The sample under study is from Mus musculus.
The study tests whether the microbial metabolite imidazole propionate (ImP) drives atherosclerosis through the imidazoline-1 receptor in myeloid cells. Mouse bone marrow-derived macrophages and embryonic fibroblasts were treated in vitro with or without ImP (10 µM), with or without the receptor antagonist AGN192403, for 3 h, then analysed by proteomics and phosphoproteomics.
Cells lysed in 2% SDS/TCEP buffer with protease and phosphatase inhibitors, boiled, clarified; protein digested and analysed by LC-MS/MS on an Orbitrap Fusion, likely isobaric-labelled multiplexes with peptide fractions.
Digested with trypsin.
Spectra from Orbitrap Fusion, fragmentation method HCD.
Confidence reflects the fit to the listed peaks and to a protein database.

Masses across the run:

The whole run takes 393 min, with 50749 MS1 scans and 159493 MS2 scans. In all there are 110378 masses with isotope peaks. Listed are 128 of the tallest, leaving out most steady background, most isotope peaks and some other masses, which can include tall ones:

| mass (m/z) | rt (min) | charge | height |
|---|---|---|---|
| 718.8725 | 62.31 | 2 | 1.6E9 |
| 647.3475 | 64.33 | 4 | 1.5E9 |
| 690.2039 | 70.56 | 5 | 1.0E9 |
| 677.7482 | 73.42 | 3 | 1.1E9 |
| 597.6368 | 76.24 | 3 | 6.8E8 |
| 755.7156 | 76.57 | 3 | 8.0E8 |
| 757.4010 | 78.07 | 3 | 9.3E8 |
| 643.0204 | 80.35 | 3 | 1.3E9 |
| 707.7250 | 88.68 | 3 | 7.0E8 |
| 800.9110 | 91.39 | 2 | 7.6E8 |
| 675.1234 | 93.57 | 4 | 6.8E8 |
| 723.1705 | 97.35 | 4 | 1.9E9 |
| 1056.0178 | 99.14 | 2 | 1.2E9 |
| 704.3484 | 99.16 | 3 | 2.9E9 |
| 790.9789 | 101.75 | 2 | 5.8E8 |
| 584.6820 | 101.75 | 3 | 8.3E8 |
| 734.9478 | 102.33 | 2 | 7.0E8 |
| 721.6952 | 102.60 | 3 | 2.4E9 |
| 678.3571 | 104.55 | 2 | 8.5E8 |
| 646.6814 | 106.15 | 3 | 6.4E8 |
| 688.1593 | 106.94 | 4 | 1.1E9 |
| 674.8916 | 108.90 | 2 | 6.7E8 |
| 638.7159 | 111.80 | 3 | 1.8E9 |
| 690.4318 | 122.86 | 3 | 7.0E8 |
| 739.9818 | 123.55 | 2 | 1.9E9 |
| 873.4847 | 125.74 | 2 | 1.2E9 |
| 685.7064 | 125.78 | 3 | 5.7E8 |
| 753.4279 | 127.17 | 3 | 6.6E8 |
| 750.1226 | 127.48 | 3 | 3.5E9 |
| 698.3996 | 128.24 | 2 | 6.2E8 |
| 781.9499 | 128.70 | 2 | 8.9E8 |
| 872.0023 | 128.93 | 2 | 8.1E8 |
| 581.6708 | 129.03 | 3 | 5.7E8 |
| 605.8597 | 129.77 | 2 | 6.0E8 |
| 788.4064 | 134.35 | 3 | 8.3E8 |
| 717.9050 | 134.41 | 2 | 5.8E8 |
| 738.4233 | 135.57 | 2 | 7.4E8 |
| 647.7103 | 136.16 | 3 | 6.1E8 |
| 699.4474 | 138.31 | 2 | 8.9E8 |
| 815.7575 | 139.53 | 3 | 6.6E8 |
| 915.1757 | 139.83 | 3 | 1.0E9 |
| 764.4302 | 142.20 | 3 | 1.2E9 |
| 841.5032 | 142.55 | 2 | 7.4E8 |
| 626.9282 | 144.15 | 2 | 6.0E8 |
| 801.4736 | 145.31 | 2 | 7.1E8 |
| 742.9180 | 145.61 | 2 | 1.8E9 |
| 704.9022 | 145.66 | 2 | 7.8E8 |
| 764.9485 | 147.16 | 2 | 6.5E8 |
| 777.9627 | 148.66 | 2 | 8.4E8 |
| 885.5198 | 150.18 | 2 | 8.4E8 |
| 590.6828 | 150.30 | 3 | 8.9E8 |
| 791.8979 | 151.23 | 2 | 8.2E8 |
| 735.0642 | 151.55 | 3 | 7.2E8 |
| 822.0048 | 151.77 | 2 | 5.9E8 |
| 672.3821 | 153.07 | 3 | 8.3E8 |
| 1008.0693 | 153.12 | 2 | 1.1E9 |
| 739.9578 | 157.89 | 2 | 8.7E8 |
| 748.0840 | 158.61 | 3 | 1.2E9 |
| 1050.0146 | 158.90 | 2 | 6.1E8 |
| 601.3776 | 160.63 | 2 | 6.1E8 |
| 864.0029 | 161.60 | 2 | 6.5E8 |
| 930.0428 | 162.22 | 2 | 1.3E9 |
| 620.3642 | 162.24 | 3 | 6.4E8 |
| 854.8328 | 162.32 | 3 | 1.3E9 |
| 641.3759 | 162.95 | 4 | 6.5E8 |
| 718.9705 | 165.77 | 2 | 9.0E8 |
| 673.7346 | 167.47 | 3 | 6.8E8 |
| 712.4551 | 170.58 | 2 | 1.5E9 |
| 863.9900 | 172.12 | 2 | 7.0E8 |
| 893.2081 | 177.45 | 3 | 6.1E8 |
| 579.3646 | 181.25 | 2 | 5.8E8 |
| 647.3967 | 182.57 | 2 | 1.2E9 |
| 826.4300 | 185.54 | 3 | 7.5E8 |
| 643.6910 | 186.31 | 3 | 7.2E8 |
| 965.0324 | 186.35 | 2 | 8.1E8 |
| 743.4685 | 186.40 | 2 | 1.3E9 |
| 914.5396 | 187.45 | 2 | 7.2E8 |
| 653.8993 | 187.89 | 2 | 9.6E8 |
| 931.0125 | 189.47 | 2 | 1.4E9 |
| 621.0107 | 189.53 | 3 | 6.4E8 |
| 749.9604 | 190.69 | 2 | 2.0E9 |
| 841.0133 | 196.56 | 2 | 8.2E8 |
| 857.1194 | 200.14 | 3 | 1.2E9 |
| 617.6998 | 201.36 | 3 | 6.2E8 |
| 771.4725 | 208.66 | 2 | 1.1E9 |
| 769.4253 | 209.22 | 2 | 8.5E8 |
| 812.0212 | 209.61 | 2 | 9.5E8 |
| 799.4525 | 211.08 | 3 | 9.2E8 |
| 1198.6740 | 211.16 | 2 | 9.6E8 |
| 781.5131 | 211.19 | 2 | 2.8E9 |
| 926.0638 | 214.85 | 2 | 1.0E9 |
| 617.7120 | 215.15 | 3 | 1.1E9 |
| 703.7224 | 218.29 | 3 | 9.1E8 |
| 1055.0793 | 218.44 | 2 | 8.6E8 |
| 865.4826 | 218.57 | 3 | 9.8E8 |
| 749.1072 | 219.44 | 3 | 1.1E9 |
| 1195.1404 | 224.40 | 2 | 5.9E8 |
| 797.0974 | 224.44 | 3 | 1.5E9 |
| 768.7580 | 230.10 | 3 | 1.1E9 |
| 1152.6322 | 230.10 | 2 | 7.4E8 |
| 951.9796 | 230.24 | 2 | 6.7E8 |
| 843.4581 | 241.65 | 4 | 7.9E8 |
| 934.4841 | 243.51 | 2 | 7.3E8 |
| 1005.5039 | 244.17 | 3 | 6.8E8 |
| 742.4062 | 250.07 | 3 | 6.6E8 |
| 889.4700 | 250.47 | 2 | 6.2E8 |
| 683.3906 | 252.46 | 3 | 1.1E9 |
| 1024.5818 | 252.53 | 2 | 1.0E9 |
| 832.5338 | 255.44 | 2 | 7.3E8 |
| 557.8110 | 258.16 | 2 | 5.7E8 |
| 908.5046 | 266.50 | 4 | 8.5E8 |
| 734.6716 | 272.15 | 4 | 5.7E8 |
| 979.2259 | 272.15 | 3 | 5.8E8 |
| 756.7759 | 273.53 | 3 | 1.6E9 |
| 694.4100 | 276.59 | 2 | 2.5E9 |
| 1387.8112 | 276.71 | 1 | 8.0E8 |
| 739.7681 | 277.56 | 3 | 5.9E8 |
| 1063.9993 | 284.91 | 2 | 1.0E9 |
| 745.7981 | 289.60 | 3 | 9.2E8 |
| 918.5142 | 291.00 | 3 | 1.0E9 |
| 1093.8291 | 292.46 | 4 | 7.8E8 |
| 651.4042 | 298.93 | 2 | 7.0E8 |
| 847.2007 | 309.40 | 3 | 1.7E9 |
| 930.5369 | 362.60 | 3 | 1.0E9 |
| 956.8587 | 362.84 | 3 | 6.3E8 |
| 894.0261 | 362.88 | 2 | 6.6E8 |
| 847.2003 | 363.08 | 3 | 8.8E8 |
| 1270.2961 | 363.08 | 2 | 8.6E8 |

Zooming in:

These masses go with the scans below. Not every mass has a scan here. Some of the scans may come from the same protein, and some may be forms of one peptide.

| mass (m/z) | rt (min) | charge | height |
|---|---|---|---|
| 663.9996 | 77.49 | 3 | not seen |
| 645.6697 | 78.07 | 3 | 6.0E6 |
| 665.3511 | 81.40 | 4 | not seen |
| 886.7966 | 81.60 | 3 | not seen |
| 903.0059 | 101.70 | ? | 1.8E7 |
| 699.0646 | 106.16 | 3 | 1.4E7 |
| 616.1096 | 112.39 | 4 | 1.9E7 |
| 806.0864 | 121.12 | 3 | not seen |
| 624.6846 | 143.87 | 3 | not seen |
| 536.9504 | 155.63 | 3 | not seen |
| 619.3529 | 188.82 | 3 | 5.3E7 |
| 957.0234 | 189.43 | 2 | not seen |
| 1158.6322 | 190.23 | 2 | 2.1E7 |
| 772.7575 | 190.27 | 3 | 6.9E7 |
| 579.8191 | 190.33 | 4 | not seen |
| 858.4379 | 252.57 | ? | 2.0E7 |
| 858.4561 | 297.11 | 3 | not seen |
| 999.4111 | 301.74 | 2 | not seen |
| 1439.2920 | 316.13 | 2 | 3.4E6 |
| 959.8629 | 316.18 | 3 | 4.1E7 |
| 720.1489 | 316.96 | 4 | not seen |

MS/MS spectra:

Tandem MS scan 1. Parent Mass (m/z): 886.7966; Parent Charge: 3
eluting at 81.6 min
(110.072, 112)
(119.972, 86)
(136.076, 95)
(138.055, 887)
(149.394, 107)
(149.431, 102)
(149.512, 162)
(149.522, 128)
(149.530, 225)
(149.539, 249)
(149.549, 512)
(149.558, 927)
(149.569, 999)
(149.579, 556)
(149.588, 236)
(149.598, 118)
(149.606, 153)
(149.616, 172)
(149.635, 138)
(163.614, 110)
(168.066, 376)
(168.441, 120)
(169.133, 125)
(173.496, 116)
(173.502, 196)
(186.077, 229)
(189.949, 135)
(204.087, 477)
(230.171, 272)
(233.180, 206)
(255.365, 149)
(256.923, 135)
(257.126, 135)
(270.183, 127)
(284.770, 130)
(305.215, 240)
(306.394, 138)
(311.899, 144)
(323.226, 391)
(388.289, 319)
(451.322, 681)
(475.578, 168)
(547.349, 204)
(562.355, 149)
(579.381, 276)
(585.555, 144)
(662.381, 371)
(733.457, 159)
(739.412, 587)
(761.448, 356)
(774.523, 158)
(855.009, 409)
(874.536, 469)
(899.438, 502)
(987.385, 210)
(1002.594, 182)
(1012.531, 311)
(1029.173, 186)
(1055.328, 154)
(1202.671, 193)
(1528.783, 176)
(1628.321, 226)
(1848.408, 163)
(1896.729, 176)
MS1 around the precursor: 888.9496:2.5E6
Proposed peptide: NK(+304.21)DVLQAETSQQLC(+57.02)C(+57.02)QK(+304.21) [99%]
From: Sorting nexin-6 (Snx6, Q6P8X1)
Peak assignments: 451.32 -> y1; 739.41 -> y3; 899.44 -> y4; 874.54 -> b5; 662.38 -> b3; 761.45 -> b4; 1012.53 -> y5; 579.38 -> y2; 305.22 -> intact tag; 547.35 -> b2; 1202.67 -> b8; 1002.59 -> b6; 733.46 -> a4; 562.36 -> y2-NH3

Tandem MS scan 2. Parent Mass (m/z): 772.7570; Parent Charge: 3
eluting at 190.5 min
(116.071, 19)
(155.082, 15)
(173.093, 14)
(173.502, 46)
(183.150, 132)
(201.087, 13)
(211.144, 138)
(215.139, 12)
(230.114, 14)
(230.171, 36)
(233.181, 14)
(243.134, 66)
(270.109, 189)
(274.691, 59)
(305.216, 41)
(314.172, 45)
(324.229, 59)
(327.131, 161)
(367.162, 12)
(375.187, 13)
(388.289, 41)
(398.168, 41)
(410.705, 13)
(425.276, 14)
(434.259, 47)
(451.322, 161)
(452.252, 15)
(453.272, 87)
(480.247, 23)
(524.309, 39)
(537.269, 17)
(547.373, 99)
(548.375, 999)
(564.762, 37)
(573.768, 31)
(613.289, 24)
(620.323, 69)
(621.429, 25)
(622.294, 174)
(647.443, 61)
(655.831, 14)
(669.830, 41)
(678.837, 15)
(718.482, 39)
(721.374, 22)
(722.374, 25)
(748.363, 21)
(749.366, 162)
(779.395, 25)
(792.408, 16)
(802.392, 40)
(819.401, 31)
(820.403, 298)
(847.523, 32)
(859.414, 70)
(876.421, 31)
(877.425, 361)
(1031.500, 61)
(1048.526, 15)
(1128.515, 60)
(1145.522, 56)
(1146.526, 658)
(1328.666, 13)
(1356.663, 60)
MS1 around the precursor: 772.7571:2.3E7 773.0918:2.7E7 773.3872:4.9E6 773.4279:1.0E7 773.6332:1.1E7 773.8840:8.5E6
Proposed peptide: (+304.21)-EGEEAGPGDPLLEAVPK(+304.21) [99%]
From: Hsp90 co-chaperone Cdc37 (Cdc37, Q61081)
Peak assignments: 548.38 -> y2; 1146.53 -> b9; 877.43 -> b6; 820.40 -> b5; 270.11 -> internal PGD; 749.37 -> b4; 327.13 -> internal GPGD; 451.32 -> y1; 211.14 -> internal PL; 183.15 -> internal PL-CO; 453.27 -> internal PLLE; 859.41 -> b6-H2O; 620.32 -> b3; 243.13 -> internal LE; 647.44 -> y3; 1031.50 -> b8; 1356.66 -> b11; 1128.52 -> b9-H2O; 274.69 -> y2++; 324.23 -> y3++; 434.26 -> b1; 314.17 -> internal LEA; 305.22 -> intact tag; 802.39 -> b5-H2O; 524.31 -> internal PLLEA; 718.48 -> y4; 847.52 -> y5; 480.25 -> internal PGDPL; 721.37 -> a4; 792.41 -> a5; 155.08 -> internal GP; 173.09 -> internal EA-CO; 201.09 -> internal EA; 1328.67 -> a11; 215.14 -> internal LE-CO; 367.16 -> internal PGDP

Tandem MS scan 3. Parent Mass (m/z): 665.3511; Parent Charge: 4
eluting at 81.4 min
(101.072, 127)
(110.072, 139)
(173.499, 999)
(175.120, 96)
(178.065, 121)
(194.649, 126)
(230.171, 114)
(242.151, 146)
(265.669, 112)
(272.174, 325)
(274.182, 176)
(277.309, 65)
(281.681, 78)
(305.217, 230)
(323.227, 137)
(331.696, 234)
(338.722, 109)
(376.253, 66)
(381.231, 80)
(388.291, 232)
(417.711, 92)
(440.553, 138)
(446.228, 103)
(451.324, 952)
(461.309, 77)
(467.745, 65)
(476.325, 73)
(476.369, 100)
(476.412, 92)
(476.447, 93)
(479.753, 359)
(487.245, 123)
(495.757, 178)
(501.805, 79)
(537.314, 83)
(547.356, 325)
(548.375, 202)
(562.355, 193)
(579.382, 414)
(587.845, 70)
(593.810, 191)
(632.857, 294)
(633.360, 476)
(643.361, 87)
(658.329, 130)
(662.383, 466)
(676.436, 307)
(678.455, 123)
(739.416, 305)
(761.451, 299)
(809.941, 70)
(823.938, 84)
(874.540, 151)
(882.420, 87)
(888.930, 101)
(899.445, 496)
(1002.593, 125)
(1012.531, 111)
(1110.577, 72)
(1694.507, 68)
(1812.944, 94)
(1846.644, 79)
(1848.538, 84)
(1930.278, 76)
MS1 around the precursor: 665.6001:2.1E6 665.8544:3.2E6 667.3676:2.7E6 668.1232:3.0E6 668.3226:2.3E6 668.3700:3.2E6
The same neutral mass as scan 1, at another charge and at about the same time. Recurring here: that scan's b4, b5, b6, y1, y2, y3, y4 and y5.
Proposed peptide: NK(+304.21)DVLQAETSQQLC(+57.02)C(+57.02)QK(+304.21) [99%]
From: Sorting nexin-6 (Snx6, Q6P8X1)
Peak assignments: 451.32 -> y1; 899.45 -> y4; 662.38 -> b3; 579.38 -> y2; 547.36 -> b2; 739.42 -> y3; 761.45 -> b4; 331.70 -> b3++; 305.22 -> intact tag; 562.36 -> y2-NH3; 274.18 -> b2++; 874.54 -> b5; 242.15 -> internal LQ; 101.07 -> immonium Q; 1002.59 -> b6; 265.67 -> b2-NH3++; 1012.53 -> y5; 643.36 -> b9-H2O++; 882.42 -> y4-NH3; 823.94 -> b12++; 381.23 -> b4++; 501.81 -> b6++; 281.68 -> y2-NH3++

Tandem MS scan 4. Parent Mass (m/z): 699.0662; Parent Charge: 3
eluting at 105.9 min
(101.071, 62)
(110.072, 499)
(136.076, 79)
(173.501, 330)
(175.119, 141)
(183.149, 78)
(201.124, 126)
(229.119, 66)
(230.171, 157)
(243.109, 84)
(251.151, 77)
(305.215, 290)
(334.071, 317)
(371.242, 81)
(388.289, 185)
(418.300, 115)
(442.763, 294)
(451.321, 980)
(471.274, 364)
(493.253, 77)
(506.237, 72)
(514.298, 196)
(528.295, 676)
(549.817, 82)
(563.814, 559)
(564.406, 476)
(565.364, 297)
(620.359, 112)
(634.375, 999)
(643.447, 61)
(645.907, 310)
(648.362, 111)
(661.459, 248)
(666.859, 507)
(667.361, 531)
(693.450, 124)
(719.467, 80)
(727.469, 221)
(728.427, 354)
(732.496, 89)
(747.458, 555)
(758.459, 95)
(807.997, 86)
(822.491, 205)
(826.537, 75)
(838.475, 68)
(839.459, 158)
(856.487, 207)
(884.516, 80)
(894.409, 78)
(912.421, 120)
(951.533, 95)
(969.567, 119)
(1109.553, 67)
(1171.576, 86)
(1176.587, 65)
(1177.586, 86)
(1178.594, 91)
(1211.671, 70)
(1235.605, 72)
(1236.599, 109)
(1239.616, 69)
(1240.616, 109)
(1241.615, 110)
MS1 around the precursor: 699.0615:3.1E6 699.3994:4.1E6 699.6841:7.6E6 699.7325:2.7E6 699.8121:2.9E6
Proposed peptide: (+304.21)-LTDIHGNALQYNK(+304.21) [99%]
From: 3'(2'),5'-bisphosphate nucleotidase 1 (Bpnt1, Q9Z0S1)
Peak assignments: 634.38 -> b3; 451.32 -> y1; 528.30 -> b7++; 563.81 -> b8++; 747.46 -> b4; 110.07 -> immonium H; 471.27 -> b6++; 728.43 -> y3; 565.36 -> y2; 442.76 -> b5++; 305.22 -> intact tag; 856.49 -> y4; 201.12 -> internal DI-CO; 969.57 -> y5; 418.30 -> b1; 620.36 -> b9++; 243.11 -> internal GNA; 719.47 -> a4; 884.52 -> b5; 136.08 -> immonium Y; 251.15 -> internal IH; 1211.67 -> y8; 838.48 -> y4-H2O; 229.12 -> internal DI; 101.07 -> immonium Q

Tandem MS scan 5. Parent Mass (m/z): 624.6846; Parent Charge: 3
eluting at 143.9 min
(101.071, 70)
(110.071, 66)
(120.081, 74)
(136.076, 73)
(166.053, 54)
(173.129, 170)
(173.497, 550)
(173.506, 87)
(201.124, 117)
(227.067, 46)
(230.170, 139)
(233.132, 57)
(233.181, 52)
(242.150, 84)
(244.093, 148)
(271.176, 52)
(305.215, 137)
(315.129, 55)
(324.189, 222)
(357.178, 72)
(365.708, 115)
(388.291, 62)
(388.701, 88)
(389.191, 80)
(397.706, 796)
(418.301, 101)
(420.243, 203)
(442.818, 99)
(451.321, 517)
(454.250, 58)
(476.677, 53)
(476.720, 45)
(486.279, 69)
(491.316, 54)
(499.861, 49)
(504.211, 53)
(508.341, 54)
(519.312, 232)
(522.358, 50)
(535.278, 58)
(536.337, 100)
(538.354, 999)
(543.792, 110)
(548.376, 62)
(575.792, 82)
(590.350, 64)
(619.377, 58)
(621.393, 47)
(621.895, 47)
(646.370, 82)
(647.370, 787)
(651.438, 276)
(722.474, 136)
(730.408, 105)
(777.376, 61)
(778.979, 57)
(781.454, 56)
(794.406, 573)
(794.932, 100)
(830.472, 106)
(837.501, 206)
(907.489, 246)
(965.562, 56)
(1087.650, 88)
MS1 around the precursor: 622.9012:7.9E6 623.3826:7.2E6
Proposed peptide: (+304.21)-DVQM(+15.99)LQDAISK(+304.21) [99%]
From: Hsp90 co-chaperone Cdc37 (Cdc37, Q61081)
Peak assignments: 538.35 -> y2; 647.37 -> b3; 794.41 -> b4; 451.32 -> y1; 651.44 -> y3; 907.49 -> b5; 519.31 -> b2; 837.50 -> y5; 420.24 -> b1; 173.13 -> internal IS-CO; 244.09 -> internal QD; 305.22 -> intact tag; 722.47 -> y4; 201.12 -> internal IS; 730.41 -> b4-CH4SO; 242.15 -> internal LQ; 357.18 -> internal LQD; 101.07 -> immonium Q; 777.38 -> b4-NH3; 619.38 -> a3; 965.56 -> y6; 315.13 -> internal QDA; 491.32 -> a2; 504.21 -> internal M(+15.99)LQD

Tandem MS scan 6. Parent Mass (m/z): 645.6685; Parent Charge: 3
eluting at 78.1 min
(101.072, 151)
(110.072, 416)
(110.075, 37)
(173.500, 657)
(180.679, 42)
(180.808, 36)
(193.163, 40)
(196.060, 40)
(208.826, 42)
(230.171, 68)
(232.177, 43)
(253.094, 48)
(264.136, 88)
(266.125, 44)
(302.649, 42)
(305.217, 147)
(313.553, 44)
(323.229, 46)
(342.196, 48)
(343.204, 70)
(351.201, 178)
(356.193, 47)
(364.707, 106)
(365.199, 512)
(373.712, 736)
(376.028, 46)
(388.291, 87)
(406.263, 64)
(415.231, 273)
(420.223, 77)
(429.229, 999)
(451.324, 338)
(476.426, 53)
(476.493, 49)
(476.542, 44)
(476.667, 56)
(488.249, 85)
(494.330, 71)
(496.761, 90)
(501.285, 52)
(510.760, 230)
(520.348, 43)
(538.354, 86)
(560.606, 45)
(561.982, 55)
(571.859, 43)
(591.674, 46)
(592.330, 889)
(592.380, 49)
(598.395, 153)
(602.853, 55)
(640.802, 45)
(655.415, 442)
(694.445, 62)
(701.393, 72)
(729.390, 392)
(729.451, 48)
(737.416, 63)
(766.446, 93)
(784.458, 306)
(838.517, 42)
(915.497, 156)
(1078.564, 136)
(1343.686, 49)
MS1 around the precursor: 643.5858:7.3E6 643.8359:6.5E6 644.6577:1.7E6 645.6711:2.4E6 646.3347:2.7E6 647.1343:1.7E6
Proposed peptide: (+304.21)-TADHQYMEGFK(+304.21) [99%]
From: Hsp90 co-chaperone Cdc37 (Cdc37, Q61081)
Peak assignments: 429.23 -> b5++; 592.33 -> b3; 365.20 -> b4++; 655.42 -> y3; 110.07 -> immonium H; 729.39 -> b4; 451.32 -> y1; 784.46 -> y4; 510.76 -> b6++; 915.50 -> y5; 598.40 -> y2; 101.07 -> immonium Q; 305.22 -> intact tag; 1078.56 -> y6; 766.45 -> y4-H2O; 420.22 -> b5-H2O++; 701.39 -> a4; 406.26 -> b1; 1343.69 -> y8; 253.09 -> internal DH; 356.19 -> b4-H2O++; 640.80 -> b8++; 266.13 -> internal HQ

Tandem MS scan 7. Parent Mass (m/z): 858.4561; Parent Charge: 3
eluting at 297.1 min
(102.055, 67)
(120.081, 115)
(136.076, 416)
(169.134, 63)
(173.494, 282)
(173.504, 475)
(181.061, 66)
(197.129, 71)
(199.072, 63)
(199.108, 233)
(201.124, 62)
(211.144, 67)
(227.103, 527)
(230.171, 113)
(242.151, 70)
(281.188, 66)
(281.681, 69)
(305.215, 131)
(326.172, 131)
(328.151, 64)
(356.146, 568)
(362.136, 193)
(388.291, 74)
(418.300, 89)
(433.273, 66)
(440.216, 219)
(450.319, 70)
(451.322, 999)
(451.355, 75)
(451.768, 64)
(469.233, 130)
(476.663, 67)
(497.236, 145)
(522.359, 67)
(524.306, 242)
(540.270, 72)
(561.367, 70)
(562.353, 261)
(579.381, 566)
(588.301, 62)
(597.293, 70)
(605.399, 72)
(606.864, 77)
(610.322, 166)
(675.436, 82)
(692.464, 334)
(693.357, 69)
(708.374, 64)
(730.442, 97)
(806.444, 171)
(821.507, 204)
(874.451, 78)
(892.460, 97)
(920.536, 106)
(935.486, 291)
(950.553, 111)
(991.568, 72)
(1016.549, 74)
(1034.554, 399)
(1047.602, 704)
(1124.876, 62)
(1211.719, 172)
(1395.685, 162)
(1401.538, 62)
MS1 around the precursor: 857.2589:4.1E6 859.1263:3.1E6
Proposed peptide: LGPGGLDPVEVYESLPEELQK(+304.21) [98%]
From: Hsp90 co-chaperone Cdc37 (Cdc37, Q61081)
Peak assignments: 451.32 -> y1; 1047.60 -> y6; 356.15 -> internal PEE; 579.38 -> y2; 227.10 -> internal PE; 136.08 -> immonium Y; 1034.55 -> b11; 692.46 -> y3; 935.49 -> b10; 562.35 -> y2-NH3; 524.31 -> y6++; 199.11 -> internal PE-CO; 440.22 -> internal PGGLD; 821.51 -> y4; 806.44 -> b9; 610.32 -> b7; 1395.69 -> b14-H2O; 326.17 -> internal LDP; 305.22 -> intact tag; 469.23 -> internal LPEE; 950.55 -> y5; 675.44 -> y3-NH3; 1016.55 -> b11-H2O; 197.13 -> internal PV; 561.37 -> y2-H2O; 597.29 -> internal PEELQ; 242.15 -> internal LQ; 281.68 -> y2-NH3++; 102.06 -> immonium E; 211.14 -> internal LP; 169.13 -> internal PV-CO; 201.12 -> internal SL; 588.30 -> internal PVEVY

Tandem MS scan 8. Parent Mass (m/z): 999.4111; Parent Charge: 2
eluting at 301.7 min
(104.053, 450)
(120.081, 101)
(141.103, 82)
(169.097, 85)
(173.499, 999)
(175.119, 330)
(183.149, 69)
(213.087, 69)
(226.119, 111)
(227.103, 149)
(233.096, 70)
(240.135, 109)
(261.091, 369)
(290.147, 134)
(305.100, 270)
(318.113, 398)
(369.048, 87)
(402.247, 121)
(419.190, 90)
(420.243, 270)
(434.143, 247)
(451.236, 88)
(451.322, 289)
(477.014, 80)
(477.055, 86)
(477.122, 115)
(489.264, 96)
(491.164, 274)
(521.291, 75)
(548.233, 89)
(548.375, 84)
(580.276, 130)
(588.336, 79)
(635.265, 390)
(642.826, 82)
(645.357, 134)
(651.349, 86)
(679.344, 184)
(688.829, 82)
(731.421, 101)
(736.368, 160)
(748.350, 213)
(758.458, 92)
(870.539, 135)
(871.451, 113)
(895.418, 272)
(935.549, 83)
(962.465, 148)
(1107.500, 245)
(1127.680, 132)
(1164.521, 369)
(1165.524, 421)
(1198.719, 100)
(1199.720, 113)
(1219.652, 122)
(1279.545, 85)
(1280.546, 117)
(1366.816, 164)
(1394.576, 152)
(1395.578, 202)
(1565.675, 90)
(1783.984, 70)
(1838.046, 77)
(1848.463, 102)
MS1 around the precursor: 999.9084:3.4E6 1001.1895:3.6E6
Proposed peptide: (+42.01)-MMEGLDDGPDFLSEEDR [99%]
From: Sorting nexin-6 (Snx6, Q6P8X1)
Peak assignments: 104.05 -> immonium M; 1165.52 -> y10 iso1; 318.11 -> internal MEG; 635.27 -> y5; 1164.52 -> y10; 175.12 -> y1; 491.16 -> b4; 895.42 -> y7; 305.10 -> b2; 434.14 -> b3; 1107.50 -> y9; 748.35 -> y6; 1395.58 -> y12 iso1; 1394.58 -> y12; 290.15 -> y2; 1280.55 -> y11 iso1; 120.08 -> immonium F; 419.19 -> y3; 548.23 -> y4; 1279.55 -> y11

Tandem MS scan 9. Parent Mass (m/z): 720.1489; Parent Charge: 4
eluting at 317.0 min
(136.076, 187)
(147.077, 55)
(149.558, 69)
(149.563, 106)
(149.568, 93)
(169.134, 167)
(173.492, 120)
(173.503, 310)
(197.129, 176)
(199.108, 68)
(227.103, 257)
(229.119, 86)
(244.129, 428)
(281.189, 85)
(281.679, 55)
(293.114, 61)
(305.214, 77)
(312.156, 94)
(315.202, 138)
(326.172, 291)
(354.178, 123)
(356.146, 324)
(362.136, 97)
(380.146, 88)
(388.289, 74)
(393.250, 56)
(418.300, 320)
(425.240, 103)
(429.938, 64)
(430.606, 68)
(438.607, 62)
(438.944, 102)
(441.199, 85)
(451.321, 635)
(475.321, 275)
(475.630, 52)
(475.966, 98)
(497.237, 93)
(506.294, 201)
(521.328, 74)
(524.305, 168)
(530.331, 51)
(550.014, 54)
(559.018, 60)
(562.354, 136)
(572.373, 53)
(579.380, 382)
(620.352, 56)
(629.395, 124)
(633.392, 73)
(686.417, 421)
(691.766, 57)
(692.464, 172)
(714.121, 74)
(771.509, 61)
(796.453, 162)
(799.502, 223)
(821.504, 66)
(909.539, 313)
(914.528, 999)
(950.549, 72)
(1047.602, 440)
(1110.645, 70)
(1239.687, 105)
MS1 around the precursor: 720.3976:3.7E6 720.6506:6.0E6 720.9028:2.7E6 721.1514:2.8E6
Compared with scan 7, the neutral mass is about 304.22 Da heavier. Shared peaks include that scan's y1, y2, y3, y4, y5, y6 and y6++. Moved by the same mass: that scan's b7 to 914.53, b9 to 1110.65, b10 to 1239.69.
Proposed peptide: (+304.21)-LGPGGLDPVEVYESLPEELQK(+304.21) [99%]
From: Hsp90 co-chaperone Cdc37 (Cdc37, Q61081)
Peak assignments: 914.53 -> b7; 451.32 -> y1; 1047.60 -> y6; 686.42 -> b5; 579.38 -> y2; 356.15 -> internal PEE; 418.30 -> b1; 326.17 -> internal LDP; 475.32 -> b2; 227.10 -> internal PE; 799.50 -> b6; 136.08 -> immonium Y; 197.13 -> internal PV; 692.46 -> y3; 524.31 -> y6++; 169.13 -> internal PV-CO; 562.35 -> y2-NH3; 629.40 -> b4; 1239.69 -> b10; 425.24 -> internal LDPV; 362.14 -> internal YES-H2O; 312.16 -> internal DPV; 380.15 -> internal YES; 229.12 -> internal LD; 441.20 -> internal DPVE; 305.21 -> intact tag; 950.55 -> y5; 1110.65 -> b9; 199.11 -> internal PE-CO; 821.50 -> y4; 771.51 -> a6; 293.11 -> internal YE; 281.68 -> y2-NH3++; 572.37 -> b3

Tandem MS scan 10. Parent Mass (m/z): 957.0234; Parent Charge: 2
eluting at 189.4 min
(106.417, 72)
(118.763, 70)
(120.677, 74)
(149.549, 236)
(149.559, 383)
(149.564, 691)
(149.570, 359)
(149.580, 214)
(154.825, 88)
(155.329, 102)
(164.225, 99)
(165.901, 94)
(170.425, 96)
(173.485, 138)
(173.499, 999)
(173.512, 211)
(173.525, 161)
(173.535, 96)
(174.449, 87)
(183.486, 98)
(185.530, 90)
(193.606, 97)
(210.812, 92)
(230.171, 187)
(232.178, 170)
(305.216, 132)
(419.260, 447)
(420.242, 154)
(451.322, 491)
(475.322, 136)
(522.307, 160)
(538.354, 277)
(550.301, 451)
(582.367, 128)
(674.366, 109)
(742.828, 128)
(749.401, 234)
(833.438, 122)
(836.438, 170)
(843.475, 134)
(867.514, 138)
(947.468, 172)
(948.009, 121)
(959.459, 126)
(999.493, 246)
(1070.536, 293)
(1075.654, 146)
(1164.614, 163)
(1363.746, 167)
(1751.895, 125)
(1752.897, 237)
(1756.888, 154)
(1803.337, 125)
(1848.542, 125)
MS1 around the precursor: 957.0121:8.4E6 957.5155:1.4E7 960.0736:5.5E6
Proposed peptide: (+304.21)-NMPWNVDTLSK(+304.21) [99%]
From: Hsp90 co-chaperone Cdc37 (Cdc37, Q61081)
Peak assignments: 451.32 -> y1; 550.30 -> b2; 419.26 -> b1; 538.35 -> y2; 947.47 -> b5; 1363.75 -> y9; 522.31 -> a2; 867.51 -> y5; 305.22 -> intact tag; 833.44 -> b4

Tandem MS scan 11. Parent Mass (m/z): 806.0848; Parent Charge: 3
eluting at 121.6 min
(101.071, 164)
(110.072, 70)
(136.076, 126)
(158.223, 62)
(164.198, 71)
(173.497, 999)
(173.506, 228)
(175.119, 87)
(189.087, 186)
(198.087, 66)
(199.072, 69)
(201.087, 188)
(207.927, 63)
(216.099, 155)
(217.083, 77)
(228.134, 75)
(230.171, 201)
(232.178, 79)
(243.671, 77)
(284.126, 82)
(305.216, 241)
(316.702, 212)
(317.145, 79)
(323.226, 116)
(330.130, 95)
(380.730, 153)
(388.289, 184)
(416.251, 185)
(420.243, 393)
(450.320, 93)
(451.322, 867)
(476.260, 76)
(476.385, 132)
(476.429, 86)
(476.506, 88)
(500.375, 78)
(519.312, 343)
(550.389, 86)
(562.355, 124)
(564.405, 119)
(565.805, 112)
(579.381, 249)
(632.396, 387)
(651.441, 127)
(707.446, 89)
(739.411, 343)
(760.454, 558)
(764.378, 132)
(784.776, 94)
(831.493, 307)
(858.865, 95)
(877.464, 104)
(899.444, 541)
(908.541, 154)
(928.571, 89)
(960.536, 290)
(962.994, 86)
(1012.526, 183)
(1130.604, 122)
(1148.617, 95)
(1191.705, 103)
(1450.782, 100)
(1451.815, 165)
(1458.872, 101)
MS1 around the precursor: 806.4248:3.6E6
Relative to scan 1, this peptide measures about 242.14 Da lighter. Shared peaks include that scan's y1, y2, y3, y4 and y5. Shifted by that mass: that scan's b3 to 420.24 (b1 here), b4 to 519.31 (b2 here), b5 to 632.40 (b3 here), b6 to 760.45 (b4 here), b8 to 960.54 (b6 here).
Proposed peptide: (+304.21)-DVLQAETSQQLC(+57.02)C(+57.02)QK(+304.21) [99%]
From: Sorting nexin-6 (Snx6, Q6P8X1)
Peak assignments: 451.32 -> y1; 760.45 -> b4; 899.44 -> y4; 420.24 -> b1; 632.40 -> b3; 519.31 -> b2; 739.41 -> y3; 831.49 -> b5; 960.54 -> b6; 579.38 -> y2; 305.22 -> intact tag; 201.09 -> internal AE; 189.09 -> internal TS; 1012.53 -> y5; 101.07 -> immonium Q; 216.10 -> internal SQ; 562.36 -> y2-NH3; 1130.60 -> b8-H2O; 1148.62 -> b8; 317.15 -> internal TSQ; 198.09 -> internal SQ-H2O

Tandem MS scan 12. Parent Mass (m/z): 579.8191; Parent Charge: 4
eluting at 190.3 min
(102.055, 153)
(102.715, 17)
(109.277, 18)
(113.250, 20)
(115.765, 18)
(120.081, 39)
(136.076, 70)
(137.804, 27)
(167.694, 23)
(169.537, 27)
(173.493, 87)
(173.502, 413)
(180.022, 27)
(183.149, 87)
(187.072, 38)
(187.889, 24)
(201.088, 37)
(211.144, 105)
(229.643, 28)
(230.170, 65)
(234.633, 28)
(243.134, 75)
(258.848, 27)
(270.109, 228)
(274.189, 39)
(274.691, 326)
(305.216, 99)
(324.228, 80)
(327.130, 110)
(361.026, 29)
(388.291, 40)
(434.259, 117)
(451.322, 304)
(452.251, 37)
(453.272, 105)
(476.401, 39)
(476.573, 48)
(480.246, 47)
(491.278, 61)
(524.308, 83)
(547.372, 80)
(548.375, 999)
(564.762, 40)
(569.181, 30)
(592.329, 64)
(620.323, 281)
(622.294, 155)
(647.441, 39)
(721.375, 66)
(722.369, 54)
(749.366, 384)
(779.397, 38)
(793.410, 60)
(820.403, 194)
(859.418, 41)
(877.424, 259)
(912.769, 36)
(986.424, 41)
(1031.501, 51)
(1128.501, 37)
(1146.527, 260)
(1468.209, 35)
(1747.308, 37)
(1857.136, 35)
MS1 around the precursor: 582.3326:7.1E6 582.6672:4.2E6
The same neutral mass as scan 2, in a different charge state and at about the same time. Recurring here: scan 2's b6, b8, b9, y1, y2, y2++, y3 and y3++.
Proposed peptide: (+304.21)-EGEEAGPGDPLLEAVPK(+304.21) [99%]
From: Hsp90 co-chaperone Cdc37 (Cdc37, Q61081)
Peak assignments: 548.38 -> y2; 749.37 -> b4; 274.69 -> y2++; 451.32 -> y1; 620.32 -> b3; 1146.53 -> b9; 877.42 -> b6; 270.11 -> internal PGD; 820.40 -> b5; 102.06 -> immonium E; 434.26 -> b1; 327.13 -> internal GPGD; 211.14 -> internal PL; 453.27 -> internal PLLE; 305.22 -> intact tag; 183.15 -> internal PL-CO; 524.31 -> internal PLLEA; 324.23 -> y3++; 243.13 -> internal LE; 721.38 -> a4; 592.33 -> a3; 491.28 -> b2; 1031.50 -> b8; 480.25 -> internal PGDPL; 859.42 -> b6-H2O; 647.44 -> y3; 187.07 -> internal GE; 201.09 -> internal EA

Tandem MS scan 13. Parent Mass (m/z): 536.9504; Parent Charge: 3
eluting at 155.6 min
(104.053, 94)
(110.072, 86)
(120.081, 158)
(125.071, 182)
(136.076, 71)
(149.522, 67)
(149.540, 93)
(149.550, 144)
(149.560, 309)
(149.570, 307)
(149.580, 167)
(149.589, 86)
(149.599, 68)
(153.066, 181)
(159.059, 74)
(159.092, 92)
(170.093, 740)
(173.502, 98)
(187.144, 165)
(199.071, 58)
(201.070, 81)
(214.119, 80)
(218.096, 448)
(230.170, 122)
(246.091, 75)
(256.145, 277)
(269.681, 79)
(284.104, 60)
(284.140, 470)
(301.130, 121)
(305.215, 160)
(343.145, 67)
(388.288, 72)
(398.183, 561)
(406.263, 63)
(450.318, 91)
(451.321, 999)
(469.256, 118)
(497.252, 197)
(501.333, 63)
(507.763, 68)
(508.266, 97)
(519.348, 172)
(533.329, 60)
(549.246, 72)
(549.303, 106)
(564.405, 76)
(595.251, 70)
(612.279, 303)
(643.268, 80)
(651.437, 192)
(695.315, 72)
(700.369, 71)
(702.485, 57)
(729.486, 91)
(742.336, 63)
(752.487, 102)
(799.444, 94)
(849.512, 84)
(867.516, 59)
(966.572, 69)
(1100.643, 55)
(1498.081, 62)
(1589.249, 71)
Against scan 10, the neutral mass is about 304.20 Da lighter. Shared peaks include that scan's y1 and y5. Moved by the same mass: that scan's b2 to 246.09, b5 to 643.27.
Proposed peptide: NMPWNVDTLSK(+304.21) [99%]
From: Hsp90 co-chaperone Cdc37 (Cdc37, Q61081)
Peak assignments: 451.32 -> y1; 398.18 -> internal PWN; 218.10 -> a2; 612.28 -> internal PWNVD; 497.25 -> internal PWNV; 651.44 -> y3; 305.22 -> intact tag; 752.49 -> y4; 104.05 -> immonium M; 159.09 -> immonium W; 643.27 -> b5; 269.68 -> y2++; 246.09 -> b2; 343.15 -> b3; 742.34 -> b6; 867.52 -> y5

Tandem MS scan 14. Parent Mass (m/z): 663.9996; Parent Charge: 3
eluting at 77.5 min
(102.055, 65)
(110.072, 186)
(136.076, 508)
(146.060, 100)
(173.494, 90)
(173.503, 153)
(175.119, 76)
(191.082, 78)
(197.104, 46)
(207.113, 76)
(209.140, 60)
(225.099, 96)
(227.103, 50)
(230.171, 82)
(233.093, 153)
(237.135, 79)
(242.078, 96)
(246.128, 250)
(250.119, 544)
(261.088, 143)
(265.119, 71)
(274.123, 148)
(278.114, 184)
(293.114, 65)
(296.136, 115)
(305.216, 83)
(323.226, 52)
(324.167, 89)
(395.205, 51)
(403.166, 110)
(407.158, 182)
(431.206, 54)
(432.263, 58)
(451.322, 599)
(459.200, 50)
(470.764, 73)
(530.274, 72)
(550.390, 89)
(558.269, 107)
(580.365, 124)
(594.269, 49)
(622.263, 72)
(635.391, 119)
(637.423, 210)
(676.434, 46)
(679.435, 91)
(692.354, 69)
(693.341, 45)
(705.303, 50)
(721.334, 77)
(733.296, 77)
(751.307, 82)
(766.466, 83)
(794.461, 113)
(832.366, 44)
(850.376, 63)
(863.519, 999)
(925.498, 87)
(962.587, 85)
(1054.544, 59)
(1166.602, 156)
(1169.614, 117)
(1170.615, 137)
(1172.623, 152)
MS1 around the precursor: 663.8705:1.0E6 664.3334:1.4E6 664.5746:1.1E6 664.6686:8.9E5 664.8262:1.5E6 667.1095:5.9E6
Proposed peptide: NYEYYASHVPESVK(+304.21) [99%]
From: 3'(2'),5'-bisphosphate nucleotidase 1 (Bpnt1, Q9Z0S1)
Peak assignments: 863.52 -> y5; 451.32 -> y1; 250.12 -> a2; 136.08 -> immonium Y; 637.42 -> y3; 110.07 -> immonium H; 278.11 -> b2; 407.16 -> b3; 261.09 -> b2-NH3; 296.14 -> internal ASH; 225.10 -> internal SH; 550.39 -> y2; 324.17 -> internal SHV; 962.59 -> y6; 305.22 -> intact tag; 766.47 -> y4; 237.14 -> internal HV; 265.12 -> internal YE-CO; 293.11 -> internal YE; 102.06 -> immonium E; 209.14 -> internal HV-CO; 432.26 -> y5++; 395.21 -> internal ASHV; 459.20 -> internal YASH; 227.10 -> internal PE; 197.10 -> internal SH-CO

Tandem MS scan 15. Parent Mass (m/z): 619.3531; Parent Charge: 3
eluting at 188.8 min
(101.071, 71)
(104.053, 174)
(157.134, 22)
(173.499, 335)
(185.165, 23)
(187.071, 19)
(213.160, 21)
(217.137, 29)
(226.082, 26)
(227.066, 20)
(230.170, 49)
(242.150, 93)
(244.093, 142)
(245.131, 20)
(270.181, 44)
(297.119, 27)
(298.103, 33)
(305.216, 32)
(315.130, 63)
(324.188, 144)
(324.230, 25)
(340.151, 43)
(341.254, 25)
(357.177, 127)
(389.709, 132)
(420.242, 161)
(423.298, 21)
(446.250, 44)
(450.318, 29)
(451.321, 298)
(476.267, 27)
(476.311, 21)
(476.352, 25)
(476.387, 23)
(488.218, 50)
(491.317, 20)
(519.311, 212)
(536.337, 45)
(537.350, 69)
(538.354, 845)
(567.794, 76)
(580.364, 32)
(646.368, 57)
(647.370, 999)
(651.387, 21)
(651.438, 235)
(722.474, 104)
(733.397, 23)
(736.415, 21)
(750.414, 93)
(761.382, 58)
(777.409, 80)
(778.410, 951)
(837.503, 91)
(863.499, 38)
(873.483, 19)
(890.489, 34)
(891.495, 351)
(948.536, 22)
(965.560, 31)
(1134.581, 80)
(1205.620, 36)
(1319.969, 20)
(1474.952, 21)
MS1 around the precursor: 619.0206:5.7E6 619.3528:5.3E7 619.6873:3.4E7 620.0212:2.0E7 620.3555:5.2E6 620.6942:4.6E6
Relative to scan 5, this peptide measures about 15.99 Da lighter. Recurring here: that scan's b2, b3, y1, y2, y3, y4, y5 and y6. Moved by the same mass: scan 5's b4 to 778.41, b5 to 891.50.
Proposed peptide: (+304.21)-DVQMLQDAISK(+304.21) [99%]
From: Hsp90 co-chaperone Cdc37 (Cdc37, Q61081)
Peak assignments: 647.37 -> b3; 778.41 -> b4; 538.35 -> y2; 891.50 -> b5; 451.32 -> y1; 651.44 -> y3; 519.31 -> b2; 104.05 -> immonium M; 420.24 -> b1; 244.09 -> internal QD; 357.18 -> internal LQD; 722.47 -> y4; 750.41 -> a4; 242.15 -> internal LQ; 837.50 -> y5; 1134.58 -> b7; 101.07 -> immonium Q; 315.13 -> internal QDA; 761.38 -> b4-NH3; 488.22 -> internal MLQD; 863.50 -> a5; 1205.62 -> b8; 305.22 -> intact tag; 965.56 -> y6; 217.14 -> internal ML-CO; 948.54 -> y6-NH3; 245.13 -> internal ML; 491.32 -> a2; 873.48 -> b5-H2O; 187.07 -> internal DA

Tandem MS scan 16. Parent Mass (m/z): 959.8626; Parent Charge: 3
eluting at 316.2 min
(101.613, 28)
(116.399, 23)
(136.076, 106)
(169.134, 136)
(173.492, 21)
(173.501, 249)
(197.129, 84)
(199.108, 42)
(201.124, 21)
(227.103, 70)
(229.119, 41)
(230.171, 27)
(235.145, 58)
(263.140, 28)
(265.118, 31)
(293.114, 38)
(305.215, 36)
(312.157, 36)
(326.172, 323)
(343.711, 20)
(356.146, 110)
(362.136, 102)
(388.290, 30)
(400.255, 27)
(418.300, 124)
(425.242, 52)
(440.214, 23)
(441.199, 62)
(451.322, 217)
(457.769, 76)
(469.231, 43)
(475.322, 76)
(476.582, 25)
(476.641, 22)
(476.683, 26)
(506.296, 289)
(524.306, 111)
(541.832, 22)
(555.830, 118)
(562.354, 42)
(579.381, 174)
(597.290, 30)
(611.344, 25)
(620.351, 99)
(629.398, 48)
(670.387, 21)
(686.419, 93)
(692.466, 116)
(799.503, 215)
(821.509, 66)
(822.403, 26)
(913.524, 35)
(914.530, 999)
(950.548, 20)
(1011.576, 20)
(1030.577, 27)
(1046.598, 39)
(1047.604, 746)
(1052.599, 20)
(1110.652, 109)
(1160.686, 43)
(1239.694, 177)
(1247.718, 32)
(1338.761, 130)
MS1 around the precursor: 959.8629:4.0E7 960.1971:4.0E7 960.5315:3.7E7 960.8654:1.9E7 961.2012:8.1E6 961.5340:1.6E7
The same neutral mass as scan 9, at another charge. Shared peaks include that scan's b10, y1, y2, y3, y4, y5, y6 and y6++.
Proposed peptide: (+304.21)-LGPGGLDPVEVYESLPEELQK(+304.21) [99%]
From: Hsp90 co-chaperone Cdc37 (Cdc37, Q61081)
Peak assignments: 914.53 -> b7; 1047.60 -> y6; 326.17 -> internal LDP; 451.32 -> y1; 799.50 -> b6; 1239.69 -> b10; 579.38 -> y2; 169.13 -> internal PV-CO; 1338.76 -> b11; 418.30 -> b1; 692.47 -> y3; 524.31 -> y6++; 356.15 -> internal PEE; 1110.65 -> b9; 136.08 -> immonium Y; 686.42 -> b5; 197.13 -> internal PV; 475.32 -> b2; 227.10 -> internal PE; 821.51 -> y4; 441.20 -> internal DPVE; 235.15 -> internal VY-CO; 425.24 -> internal LDPV; 629.40 -> b4; 1160.69 -> y7; 469.23 -> internal LPEE; 562.35 -> y2-NH3; 199.11 -> internal PE-CO; 229.12 -> internal LD; 293.11 -> internal YE; 305.22 -> intact tag; 312.16 -> internal DPV; 1247.72 -> y8; 265.12 -> internal YE-CO; 597.29 -> internal PEELQ; 263.14 -> internal VY; 1030.58 -> y6-NH3; 440.21 -> internal PGGLD; 201.12 -> internal SL; 1011.58 -> b8; 950.55 -> y5

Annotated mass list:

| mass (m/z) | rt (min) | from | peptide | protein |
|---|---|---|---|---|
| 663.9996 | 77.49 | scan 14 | NYEYYASHVPESVK(+304.21) | Bpnt1 |
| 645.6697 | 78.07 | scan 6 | (+304.21)-TADHQYMEGFK(+304.21) | Cdc37 |
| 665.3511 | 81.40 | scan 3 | NK(+304.21)DVLQAETSQQLC(+57.02)C(+57.02)QK(+304.21) | Snx6 |
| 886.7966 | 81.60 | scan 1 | NK(+304.21)DVLQAETSQQLC(+57.02)C(+57.02)QK(+304.21) | Snx6 |
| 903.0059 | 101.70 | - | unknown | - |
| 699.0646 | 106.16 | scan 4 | (+304.21)-LTDIHGNALQYNK(+304.21) | Bpnt1 |
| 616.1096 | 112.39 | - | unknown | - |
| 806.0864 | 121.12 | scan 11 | (+304.21)-DVLQAETSQQLC(+57.02)C(+57.02)QK(+304.21) | Snx6 |
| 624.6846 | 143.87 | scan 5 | (+304.21)-DVQM(+15.99)LQDAISK(+304.21) | Cdc37 |
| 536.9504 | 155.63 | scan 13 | NMPWNVDTLSK(+304.21) | Cdc37 |
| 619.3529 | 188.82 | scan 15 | (+304.21)-DVQMLQDAISK(+304.21) | Cdc37 |
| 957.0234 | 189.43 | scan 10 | (+304.21)-NMPWNVDTLSK(+304.21) | Cdc37 |
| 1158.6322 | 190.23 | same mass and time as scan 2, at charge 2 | (+304.21)-EGEEAGPGDPLLEAVPK(+304.21) | Cdc37 |
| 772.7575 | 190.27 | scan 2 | (+304.21)-EGEEAGPGDPLLEAVPK(+304.21) | Cdc37 |
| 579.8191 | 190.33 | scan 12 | (+304.21)-EGEEAGPGDPLLEAVPK(+304.21) | Cdc37 |
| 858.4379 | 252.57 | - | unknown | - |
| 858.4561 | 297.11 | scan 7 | LGPGGLDPVEVYESLPEELQK(+304.21) | Cdc37 |
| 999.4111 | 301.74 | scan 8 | (+42.01)-MMEGLDDGPDFLSEEDR | Snx6 |
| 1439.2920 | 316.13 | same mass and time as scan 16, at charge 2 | (+304.21)-LGPGGLDPVEVYESLPEELQK(+304.21) | Cdc37 |
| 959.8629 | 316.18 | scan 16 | (+304.21)-LGPGGLDPVEVYESLPEELQK(+304.21) | Cdc37 |
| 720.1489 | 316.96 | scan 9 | (+304.21)-LGPGGLDPVEVYESLPEELQK(+304.21) | Cdc37 |

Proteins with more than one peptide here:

- Scans 1, 3, 8 and 11: 3 peptides of Sorting nexin-6 (Snx6, Q6P8X1). These scans cover residues 1-17 and 334-350 of its 406 residues.
- Scans 2, 5, 6, 7, 9, 10, 12, 13, 15 and 16: 5 peptides of Hsp90 co-chaperone Cdc37 (Cdc37, Q61081). These scans cover residues 112-122, 244-254, 288-308, 314-324 and 354-370 of its 379 residues.
- Scans 4 and 14: 2 peptides of 3'(2'),5'-bisphosphate nucleotidase 1 (Bpnt1, Q9Z0S1). These scans cover residues 262-274 and 290-303 of its 308 residues.